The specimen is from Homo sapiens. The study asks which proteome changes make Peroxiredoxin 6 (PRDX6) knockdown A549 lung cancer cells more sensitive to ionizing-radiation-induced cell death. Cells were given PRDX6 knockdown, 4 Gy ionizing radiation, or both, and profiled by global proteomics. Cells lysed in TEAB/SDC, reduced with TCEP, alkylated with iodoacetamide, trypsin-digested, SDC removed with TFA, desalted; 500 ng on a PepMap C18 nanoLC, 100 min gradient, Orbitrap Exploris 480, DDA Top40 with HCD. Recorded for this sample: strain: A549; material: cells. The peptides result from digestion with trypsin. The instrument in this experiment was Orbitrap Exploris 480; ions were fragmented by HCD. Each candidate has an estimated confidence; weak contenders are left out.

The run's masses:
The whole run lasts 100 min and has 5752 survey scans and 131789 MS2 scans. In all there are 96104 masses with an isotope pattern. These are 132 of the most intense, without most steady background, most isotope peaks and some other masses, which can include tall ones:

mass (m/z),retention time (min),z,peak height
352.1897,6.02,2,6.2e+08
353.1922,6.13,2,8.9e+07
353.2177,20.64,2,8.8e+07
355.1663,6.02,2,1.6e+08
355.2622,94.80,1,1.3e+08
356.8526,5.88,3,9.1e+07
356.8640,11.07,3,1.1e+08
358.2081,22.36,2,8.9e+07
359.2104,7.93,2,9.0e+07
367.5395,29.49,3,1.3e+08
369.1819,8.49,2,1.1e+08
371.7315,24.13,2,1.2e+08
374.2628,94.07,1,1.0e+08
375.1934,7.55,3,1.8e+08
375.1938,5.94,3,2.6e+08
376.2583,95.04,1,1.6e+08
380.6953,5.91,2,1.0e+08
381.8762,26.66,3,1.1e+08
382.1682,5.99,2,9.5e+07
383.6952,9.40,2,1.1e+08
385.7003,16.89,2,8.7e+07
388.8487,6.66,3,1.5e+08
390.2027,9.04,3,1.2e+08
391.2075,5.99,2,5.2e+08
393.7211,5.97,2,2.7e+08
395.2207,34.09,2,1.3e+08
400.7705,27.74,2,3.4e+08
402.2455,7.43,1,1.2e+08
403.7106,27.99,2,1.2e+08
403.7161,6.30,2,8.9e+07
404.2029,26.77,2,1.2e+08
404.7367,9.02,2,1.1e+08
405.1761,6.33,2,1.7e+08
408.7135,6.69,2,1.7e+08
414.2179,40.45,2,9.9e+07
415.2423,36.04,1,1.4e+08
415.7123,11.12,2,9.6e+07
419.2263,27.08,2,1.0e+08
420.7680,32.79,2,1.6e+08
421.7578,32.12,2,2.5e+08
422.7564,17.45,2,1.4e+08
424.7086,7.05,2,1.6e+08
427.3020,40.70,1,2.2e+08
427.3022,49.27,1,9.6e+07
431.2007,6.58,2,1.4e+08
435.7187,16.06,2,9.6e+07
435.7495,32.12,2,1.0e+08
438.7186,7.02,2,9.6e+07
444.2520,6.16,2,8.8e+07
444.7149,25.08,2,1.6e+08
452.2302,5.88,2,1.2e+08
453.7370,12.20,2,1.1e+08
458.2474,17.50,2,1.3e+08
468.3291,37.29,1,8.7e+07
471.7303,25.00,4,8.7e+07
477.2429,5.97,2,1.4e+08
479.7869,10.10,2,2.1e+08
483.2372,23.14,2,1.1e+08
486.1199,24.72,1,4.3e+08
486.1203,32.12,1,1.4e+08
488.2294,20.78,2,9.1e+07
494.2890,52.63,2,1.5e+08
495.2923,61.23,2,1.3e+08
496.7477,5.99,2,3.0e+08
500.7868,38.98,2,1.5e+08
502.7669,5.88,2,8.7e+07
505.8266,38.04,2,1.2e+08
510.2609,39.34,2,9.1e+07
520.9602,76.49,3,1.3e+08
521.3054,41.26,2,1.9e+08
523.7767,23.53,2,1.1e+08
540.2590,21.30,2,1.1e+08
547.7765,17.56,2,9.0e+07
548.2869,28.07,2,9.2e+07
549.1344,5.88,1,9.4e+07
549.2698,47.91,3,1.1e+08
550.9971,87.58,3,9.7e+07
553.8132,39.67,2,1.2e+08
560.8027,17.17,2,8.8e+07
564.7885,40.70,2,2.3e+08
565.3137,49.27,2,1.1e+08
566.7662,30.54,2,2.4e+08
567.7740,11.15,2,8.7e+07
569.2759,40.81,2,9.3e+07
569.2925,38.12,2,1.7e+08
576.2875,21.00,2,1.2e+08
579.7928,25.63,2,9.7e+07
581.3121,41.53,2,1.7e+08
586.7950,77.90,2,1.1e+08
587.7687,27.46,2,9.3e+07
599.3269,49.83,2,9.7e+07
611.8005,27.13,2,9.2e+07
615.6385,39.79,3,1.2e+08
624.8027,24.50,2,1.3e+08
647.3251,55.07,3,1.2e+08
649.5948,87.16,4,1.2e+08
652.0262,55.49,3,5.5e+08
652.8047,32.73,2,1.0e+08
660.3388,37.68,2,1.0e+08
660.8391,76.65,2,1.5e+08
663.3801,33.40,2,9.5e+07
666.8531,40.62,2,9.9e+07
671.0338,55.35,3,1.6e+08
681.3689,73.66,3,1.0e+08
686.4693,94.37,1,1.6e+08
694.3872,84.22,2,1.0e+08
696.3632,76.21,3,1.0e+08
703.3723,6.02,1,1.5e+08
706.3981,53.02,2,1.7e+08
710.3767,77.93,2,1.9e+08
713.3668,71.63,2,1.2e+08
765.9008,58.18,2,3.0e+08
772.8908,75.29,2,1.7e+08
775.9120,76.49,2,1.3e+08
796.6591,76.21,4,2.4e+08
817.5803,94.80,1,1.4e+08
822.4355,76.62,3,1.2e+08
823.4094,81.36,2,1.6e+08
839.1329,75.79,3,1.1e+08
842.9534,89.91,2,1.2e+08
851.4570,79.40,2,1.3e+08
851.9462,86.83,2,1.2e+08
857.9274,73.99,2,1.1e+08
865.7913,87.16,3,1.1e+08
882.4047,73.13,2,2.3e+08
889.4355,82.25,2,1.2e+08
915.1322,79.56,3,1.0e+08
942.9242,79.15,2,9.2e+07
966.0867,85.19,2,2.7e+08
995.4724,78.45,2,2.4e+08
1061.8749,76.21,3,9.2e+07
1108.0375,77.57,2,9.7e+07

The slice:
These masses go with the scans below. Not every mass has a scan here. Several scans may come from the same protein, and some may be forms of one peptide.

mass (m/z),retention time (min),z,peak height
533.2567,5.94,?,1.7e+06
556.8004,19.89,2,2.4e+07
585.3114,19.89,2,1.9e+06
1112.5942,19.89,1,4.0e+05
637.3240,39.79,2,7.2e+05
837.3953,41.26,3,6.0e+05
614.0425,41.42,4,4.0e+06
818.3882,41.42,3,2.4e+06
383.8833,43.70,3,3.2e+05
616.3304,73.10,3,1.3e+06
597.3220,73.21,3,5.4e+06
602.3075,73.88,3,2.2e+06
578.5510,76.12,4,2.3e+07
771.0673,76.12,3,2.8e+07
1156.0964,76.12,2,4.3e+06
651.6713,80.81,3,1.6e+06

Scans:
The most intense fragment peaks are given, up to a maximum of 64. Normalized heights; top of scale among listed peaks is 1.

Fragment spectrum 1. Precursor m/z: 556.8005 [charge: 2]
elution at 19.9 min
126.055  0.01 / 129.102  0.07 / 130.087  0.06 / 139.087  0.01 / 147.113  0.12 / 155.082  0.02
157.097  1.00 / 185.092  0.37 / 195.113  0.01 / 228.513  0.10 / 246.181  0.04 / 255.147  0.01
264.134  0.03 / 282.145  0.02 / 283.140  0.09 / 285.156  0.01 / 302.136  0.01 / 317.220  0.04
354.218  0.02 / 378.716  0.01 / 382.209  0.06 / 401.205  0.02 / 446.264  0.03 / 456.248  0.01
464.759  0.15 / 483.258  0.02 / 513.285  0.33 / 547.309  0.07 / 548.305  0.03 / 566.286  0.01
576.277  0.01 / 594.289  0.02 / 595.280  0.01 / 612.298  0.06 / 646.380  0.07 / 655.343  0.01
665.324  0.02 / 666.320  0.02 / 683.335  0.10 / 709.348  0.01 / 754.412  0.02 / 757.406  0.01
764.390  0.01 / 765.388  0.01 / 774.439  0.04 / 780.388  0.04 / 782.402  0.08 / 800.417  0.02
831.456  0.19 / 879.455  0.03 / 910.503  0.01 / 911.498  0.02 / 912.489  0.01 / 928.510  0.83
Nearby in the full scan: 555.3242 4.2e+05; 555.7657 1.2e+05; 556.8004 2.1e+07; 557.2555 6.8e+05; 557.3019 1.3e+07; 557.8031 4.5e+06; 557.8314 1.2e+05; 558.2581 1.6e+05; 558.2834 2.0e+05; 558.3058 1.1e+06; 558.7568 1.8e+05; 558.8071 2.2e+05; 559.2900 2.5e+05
Peptide call: SPPGQVTEAVK, 99%
Peak identities:
129.102	y1-H2O
130.087	y1-NH3
147.113	y1
155.082	internal PG
157.097	a2
185.092	b2
195.113	internal PP
246.181	y2
264.134	b3-H2O
282.145	b3
283.140	internal PGQ
285.156	internal GQV
302.136	internal TEA
317.220	y3
378.716	y7-H2O++
382.209	internal PGQV
401.205	internal VTEA
446.264	y4
456.248	y9-NH3++
464.759	y9++
483.258	internal PGQVT
513.285	y10++
547.309	y5
612.298	internal PGQVTE
646.380	y6
757.406	y7-NH3
774.439	y7
831.456	y8
910.503	y9-H2O
928.510	y9

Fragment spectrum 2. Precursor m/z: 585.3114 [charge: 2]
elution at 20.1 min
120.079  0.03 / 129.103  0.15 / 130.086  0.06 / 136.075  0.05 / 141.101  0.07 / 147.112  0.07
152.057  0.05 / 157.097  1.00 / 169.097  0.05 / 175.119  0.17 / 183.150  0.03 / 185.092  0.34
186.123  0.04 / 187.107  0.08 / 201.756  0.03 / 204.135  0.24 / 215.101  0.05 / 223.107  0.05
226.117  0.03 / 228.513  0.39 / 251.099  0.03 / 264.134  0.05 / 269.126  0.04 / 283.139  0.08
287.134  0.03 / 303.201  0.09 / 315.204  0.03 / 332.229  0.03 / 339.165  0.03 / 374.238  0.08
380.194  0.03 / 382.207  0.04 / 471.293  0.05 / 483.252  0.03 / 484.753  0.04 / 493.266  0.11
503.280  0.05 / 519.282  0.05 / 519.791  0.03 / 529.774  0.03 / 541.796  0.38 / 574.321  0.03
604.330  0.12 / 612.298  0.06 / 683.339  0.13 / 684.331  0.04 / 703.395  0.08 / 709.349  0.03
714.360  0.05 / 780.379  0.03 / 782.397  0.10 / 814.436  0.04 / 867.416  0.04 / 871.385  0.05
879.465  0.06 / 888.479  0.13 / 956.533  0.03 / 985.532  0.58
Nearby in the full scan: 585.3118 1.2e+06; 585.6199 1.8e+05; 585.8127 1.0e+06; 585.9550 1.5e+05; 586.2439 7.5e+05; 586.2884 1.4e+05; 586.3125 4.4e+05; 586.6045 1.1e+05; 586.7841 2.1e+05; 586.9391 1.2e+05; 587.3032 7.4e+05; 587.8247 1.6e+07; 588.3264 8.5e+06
Peptide call: not identified

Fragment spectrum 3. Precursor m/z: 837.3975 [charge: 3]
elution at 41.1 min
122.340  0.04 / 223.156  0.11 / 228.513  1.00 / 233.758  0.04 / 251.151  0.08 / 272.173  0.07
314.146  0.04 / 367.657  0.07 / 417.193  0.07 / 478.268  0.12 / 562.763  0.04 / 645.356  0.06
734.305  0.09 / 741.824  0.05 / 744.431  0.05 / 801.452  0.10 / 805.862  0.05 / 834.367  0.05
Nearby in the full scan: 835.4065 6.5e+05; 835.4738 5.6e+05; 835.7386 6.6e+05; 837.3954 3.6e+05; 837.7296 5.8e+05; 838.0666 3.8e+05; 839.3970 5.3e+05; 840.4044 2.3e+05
Peptide call: HIDC[Carbamidomethyl]AHVYQNENEVGVAIQE[Carbamidomethyl]K, 25%
Peak identities:
223.156	a2
251.151	b2
367.657	b6++
417.193	b7++
645.356	y5
734.305	b6
744.431	y6
801.452	y7

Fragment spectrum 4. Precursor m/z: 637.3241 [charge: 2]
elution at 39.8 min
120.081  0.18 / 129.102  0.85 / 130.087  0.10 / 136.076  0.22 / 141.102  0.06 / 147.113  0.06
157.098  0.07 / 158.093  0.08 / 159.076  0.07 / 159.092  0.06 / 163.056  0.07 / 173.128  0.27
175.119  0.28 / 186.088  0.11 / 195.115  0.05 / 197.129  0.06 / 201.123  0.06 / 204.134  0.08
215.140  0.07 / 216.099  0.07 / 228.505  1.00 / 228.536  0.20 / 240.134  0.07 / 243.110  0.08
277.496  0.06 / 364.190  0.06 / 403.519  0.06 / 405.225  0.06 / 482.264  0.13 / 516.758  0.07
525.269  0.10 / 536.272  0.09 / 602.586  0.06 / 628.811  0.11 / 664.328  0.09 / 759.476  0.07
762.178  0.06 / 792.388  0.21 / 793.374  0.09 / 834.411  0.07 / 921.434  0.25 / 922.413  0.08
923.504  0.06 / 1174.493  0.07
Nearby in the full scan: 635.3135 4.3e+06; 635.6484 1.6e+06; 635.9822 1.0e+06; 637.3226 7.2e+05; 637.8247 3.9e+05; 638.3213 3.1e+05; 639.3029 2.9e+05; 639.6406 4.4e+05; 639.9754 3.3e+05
Peptide call: [Gln->pyro-Glu]-QLKEQQMVMR, 99%
Peak identities:
158.093	y1-NH3
175.119	y1
197.129	a2
405.225	y3
482.264	b4
516.758	y8-NH3++
525.269	y8++
536.272	y4
628.811	prec-NH3++
664.328	y5
792.388	y6
921.434	y7

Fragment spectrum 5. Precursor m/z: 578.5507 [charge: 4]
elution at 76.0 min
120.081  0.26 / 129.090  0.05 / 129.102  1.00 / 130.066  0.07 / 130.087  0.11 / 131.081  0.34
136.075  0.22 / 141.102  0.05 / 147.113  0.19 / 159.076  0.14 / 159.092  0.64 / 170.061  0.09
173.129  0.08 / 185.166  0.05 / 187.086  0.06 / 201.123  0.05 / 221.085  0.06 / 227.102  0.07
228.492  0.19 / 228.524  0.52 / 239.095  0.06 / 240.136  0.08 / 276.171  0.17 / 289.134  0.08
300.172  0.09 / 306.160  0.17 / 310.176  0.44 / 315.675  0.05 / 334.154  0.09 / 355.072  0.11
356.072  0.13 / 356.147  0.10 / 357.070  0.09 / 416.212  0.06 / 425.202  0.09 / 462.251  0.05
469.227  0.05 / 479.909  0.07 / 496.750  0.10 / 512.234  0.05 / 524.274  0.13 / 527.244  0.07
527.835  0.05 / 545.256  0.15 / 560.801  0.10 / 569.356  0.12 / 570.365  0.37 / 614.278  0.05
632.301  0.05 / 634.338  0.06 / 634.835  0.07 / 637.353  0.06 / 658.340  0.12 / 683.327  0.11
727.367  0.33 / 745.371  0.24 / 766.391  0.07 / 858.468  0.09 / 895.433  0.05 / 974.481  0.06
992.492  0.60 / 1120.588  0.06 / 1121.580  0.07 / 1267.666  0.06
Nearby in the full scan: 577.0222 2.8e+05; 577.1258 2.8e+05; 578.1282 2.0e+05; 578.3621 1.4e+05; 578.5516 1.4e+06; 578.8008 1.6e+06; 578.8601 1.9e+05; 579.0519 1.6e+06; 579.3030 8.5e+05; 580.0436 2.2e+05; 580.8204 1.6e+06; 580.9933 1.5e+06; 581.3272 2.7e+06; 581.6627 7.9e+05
Peptide call: SAEKEISLWFKPEELVDYK, 99%
Peak identities:
120.081	immonium F
129.102	y1-H2O
130.087	y1-NH3
131.081	a2
136.075	immonium Y
147.113	y1
159.076	b2
159.092	immonium W
173.129	internal IS-CO
201.123	internal IS
227.102	internal PE
276.171	internal FK
300.172	internal LW
306.160	internal WF-CO
310.176	y2
334.154	internal WF
356.147	internal PEE
416.212	b4
425.202	y3
462.251	internal WFK
469.227	internal PEEL
496.750	y8++
524.274	y4
527.244	b5-H2O
545.256	b5
560.801	y9++
634.338	y10++
634.835	y10++ iso1
637.353	y5
658.340	b6
683.327	internal PEELVD
727.367	y11++
745.371	b7
766.391	y6
895.433	y7
974.481	y8-H2O
992.492	y8
1120.588	y9
1267.666	y10

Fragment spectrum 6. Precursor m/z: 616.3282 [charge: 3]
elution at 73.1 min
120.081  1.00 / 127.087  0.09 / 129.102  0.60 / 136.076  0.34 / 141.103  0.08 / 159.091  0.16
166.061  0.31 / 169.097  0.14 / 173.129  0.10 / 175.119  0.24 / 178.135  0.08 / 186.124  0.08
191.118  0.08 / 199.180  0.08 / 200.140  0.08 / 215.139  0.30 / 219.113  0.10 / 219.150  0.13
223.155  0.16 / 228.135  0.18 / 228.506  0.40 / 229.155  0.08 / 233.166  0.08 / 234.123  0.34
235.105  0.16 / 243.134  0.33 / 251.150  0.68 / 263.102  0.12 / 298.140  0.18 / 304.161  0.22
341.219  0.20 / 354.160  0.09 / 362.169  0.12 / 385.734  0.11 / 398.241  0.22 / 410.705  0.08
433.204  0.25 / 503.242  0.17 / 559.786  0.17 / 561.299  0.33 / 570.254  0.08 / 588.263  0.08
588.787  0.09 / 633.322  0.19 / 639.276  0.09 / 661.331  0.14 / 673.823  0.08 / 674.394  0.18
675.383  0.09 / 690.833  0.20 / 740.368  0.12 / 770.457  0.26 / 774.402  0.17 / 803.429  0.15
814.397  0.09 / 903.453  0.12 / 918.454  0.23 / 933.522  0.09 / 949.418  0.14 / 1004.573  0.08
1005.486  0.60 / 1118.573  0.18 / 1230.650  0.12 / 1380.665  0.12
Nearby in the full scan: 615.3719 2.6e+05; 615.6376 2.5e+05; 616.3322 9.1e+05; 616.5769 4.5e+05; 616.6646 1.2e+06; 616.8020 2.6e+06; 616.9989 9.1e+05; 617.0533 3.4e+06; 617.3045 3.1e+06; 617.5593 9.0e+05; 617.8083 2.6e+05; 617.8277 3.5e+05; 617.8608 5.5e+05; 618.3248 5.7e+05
Peptide call: IEINFPAEYPFK[Carbamidomethyl]PPK, 35%
Peak identities:
120.081	immonium F
129.102	y1-H2O
136.076	immonium Y
215.139	a2
243.134	b2
298.140	internal PAE
341.219	y3
385.734	y6++
770.457	y6
933.522	y7
1230.650	y10

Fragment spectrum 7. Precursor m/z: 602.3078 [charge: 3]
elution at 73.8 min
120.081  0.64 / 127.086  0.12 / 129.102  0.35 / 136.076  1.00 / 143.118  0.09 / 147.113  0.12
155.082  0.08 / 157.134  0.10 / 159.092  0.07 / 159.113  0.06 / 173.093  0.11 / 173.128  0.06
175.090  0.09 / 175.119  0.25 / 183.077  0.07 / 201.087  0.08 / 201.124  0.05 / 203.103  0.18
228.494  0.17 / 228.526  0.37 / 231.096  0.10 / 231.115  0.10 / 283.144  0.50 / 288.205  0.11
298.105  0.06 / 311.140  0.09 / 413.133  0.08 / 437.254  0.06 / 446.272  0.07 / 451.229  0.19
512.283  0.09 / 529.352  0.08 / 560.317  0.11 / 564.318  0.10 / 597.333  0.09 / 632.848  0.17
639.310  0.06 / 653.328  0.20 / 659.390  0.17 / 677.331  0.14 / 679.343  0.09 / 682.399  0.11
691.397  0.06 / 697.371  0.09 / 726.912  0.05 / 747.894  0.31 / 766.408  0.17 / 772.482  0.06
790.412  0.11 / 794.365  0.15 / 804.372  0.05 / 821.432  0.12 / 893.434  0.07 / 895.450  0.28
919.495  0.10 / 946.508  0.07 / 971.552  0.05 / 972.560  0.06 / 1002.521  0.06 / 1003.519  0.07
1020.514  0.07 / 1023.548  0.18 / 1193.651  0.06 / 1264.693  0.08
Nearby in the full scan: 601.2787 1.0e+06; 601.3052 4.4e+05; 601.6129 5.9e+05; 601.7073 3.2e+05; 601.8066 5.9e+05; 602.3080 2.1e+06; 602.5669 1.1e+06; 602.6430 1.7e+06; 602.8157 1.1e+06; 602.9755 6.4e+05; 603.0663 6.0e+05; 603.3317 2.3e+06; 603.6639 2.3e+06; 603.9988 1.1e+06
Peptide call: YFTEAGLKELSEYVR, 99%
Peak identities:
120.081	immonium F
136.076	immonium Y
173.093	internal EA-CO
173.128	internal LS-CO
175.119	y1
183.077	internal EA-H2O
201.087	internal EA
201.124	internal LS
203.103	internal TE-CO
231.096	internal TE
283.144	a2
311.140	b2
437.254	y3
512.283	y8++
597.333	y10++
632.848	y11++
653.328	y5
697.371	y12++
747.894	y13++
766.408	y6
821.432	y14++
893.434	b8-NH3
895.450	y7
1023.548	y8
1193.651	y10
1264.693	y11

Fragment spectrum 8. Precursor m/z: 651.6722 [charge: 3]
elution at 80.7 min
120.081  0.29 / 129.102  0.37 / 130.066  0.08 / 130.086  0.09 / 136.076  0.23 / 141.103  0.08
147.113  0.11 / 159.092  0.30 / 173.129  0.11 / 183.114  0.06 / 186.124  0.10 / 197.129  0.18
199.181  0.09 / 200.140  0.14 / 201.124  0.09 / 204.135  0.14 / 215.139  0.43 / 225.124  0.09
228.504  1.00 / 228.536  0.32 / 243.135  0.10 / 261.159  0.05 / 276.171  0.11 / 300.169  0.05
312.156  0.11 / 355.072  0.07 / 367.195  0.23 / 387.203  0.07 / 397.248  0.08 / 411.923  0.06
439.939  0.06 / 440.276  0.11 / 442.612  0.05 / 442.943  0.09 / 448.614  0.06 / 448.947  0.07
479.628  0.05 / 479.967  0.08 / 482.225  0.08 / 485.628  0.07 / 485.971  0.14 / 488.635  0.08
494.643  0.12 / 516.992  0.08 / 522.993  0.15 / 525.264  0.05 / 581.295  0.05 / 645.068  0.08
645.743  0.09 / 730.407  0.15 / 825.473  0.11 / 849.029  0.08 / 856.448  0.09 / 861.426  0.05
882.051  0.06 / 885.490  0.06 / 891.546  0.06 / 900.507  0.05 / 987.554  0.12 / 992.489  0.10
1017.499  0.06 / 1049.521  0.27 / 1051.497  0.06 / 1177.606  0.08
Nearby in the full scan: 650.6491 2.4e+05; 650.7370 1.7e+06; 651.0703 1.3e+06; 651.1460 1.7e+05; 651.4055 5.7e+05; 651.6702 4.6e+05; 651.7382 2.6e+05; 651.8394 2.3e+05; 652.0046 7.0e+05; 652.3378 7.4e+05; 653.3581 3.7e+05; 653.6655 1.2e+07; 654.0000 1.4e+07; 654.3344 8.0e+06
Peptide call: EISLWFKPEELVDYK[Carbamidomethyl], 15%; or EISLWFKPEELVD[Carbamidomethyl]YK, 10%
Peak identities under the best match:
120.081	immonium F
136.076	immonium Y
159.092	immonium W
186.124	y1-H2O
204.135	y1
215.139	a2
225.124	b2-H2O
243.135	b2
312.156	b3-H2O
367.195	y2
387.203	internal SLW
482.225	y3
525.264	y8++
581.295	y4
1049.521	y8
1177.606	y9

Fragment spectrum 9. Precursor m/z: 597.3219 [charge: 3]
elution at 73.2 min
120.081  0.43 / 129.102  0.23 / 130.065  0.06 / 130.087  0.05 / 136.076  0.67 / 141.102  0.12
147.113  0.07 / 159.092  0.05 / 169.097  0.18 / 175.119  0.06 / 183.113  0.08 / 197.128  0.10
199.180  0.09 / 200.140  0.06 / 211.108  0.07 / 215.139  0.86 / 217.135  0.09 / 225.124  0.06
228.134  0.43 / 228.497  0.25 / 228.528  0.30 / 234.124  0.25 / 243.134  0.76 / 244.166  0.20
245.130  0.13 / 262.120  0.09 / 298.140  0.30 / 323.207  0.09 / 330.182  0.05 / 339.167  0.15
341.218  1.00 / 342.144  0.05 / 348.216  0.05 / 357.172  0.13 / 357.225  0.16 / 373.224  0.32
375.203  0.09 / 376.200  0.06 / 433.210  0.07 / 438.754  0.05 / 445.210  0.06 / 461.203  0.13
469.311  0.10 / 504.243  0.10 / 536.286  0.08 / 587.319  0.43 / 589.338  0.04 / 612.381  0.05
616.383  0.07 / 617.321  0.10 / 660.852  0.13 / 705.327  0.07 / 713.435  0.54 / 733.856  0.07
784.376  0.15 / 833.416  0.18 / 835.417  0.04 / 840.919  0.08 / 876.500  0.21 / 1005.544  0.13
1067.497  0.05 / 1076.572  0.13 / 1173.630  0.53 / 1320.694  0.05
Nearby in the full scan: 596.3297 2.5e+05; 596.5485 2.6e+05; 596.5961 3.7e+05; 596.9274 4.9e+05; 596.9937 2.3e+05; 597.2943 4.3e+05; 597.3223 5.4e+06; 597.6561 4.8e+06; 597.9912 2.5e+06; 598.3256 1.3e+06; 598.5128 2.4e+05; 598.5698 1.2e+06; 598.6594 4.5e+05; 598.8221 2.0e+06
Peptide call: IEINFPAEYPFKPPK, 99%
Peak identities:
120.081	immonium F
129.102	y1-H2O
130.087	y1-NH3
136.076	immonium Y
141.102	internal PA-CO
147.113	y1
169.097	internal PA
200.140	internal IN-CO
215.139	a2
217.135	internal FP-CO
225.124	b2-H2O
228.134	internal IN
234.124	internal NF-CO
243.134	b2
244.166	y2
245.130	internal FP
262.120	internal NF
298.140	internal PAE
323.207	y3-H2O
341.218	y3
357.225	y6++
373.224	internal PFK
375.203	internal INF
438.754	y7++
445.210	internal FPAE
461.203	internal PAEY
469.311	y4
504.243	internal EINF
536.286	internal YPFK
587.319	y10++
589.338	a5
616.383	y5
617.321	b5
660.852	y11++
705.327	internal PAEYPF
713.435	y6
876.500	y7
1005.544	y8
1076.572	y9
1173.630	y10
1320.694	y11

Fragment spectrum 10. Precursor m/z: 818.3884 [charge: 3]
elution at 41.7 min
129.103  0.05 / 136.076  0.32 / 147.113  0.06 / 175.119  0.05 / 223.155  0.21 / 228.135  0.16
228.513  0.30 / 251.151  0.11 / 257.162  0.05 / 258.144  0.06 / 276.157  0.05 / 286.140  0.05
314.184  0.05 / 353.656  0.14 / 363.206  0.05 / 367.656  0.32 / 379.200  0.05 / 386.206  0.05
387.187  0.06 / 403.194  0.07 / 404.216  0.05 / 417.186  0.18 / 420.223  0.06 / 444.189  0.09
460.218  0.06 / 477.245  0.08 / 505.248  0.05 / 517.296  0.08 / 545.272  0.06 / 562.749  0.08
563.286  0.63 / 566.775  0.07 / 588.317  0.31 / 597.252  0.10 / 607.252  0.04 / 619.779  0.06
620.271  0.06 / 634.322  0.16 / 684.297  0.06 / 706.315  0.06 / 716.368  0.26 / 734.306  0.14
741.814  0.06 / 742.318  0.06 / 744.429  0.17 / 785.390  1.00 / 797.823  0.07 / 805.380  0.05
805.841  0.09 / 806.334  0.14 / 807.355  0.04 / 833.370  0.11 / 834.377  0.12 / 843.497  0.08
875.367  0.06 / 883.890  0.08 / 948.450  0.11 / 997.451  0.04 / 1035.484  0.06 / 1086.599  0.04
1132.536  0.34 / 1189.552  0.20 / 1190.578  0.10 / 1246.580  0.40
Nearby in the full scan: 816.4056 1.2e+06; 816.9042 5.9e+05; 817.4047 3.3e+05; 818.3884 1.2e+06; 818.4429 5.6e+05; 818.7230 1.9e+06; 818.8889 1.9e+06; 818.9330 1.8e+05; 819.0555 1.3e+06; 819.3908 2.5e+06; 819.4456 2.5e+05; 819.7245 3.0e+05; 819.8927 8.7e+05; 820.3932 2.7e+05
Peptide call: HIDC[Carbamidomethyl]AHVYQNENEVGVAIQEK, 99%
Peak identities:
129.103	y1-H2O
136.076	immonium Y
147.113	y1
223.155	a2
228.135	internal GVA
251.151	b2
258.144	y2-H2O
276.157	y2
286.140	internal EVG
367.656	b6++
386.206	y3-H2O
387.187	y3-NH3
404.216	y3
417.186	b7++
517.296	y4
562.749	b9++
597.252	b5
619.779	b10++
684.297	b11++
706.315	a6
734.306	b6
744.429	y7
805.380	a7
805.841	b13++
833.370	b7
843.497	y8
875.367	b15-NH3++
883.890	b15++
1035.484	y18-H2O++
1086.599	y10

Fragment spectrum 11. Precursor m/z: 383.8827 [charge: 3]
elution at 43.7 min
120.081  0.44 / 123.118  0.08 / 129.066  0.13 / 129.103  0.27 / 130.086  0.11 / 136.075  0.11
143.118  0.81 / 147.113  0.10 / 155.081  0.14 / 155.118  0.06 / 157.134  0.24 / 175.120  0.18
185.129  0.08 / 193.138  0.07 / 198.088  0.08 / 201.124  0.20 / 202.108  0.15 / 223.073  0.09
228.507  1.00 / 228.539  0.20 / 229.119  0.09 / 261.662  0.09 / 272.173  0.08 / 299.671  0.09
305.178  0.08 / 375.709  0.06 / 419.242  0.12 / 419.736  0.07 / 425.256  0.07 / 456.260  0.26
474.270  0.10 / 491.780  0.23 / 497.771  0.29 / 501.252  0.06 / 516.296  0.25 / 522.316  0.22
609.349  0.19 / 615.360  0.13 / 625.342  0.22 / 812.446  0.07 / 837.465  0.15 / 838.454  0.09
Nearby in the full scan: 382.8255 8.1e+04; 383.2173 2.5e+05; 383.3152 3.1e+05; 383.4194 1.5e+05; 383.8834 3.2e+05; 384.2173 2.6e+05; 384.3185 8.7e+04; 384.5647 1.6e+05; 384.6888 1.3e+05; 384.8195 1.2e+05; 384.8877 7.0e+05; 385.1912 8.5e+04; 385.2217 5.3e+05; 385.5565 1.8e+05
Peptide call: GAALDLSPLHR, 99%
Peak identities:
129.066	b2
175.120	y1
261.662	y4++
305.178	y5++
522.316	y4
609.349	y5
837.465	y7

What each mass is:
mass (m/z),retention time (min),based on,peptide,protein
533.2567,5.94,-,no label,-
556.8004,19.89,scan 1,SPPGQVTEAVK,AKR1B1
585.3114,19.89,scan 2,no label,-
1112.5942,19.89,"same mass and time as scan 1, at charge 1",SPPGQVTEAVK,AKR1B1
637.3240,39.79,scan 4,[Gln->pyro-Glu]-QLKEQQMVMR,SEC61A1 (or a close relative)
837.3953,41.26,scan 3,HIDC[Carbamidomethyl]AHVYQNENEVGVAIQE[Carbamidomethyl]K (only a guess),"AKR1B1, if the peptide is right"
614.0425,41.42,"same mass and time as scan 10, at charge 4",HIDC[Carbamidomethyl]AHVYQNENEVGVAIQEK,AKR1B1
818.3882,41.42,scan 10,HIDC[Carbamidomethyl]AHVYQNENEVGVAIQEK,AKR1B1
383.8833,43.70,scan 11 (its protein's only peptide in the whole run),GAALDLSPLHR,STRA6 (rests on one peptide)
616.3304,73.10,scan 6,IEINFPAEYPFK[Carbamidomethyl]PPK (only a guess),"UBE2L3, if the peptide is right"
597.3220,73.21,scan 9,IEINFPAEYPFKPPK,UBE2L3
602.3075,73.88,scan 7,YFTEAGLKELSEYVR,BZW1
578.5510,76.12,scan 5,SAEKEISLWFKPEELVDYK,NME2
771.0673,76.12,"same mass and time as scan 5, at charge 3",SAEKEISLWFKPEELVDYK,NME2
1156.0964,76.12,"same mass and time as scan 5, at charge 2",SAEKEISLWFKPEELVDYK,NME2
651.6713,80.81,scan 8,EISLWFKPEELVDYK[Carbamidomethyl] (only a guess),"NME2, if the peptide is right"

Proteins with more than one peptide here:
- Scans 1 and 10: 2 peptides of Aldo-keto reductase family 1 member B1 (AKR1B1, P15121). These scans cover residues 23-33 and 42-62 of its 316 residues. Scan 3 may belong here too.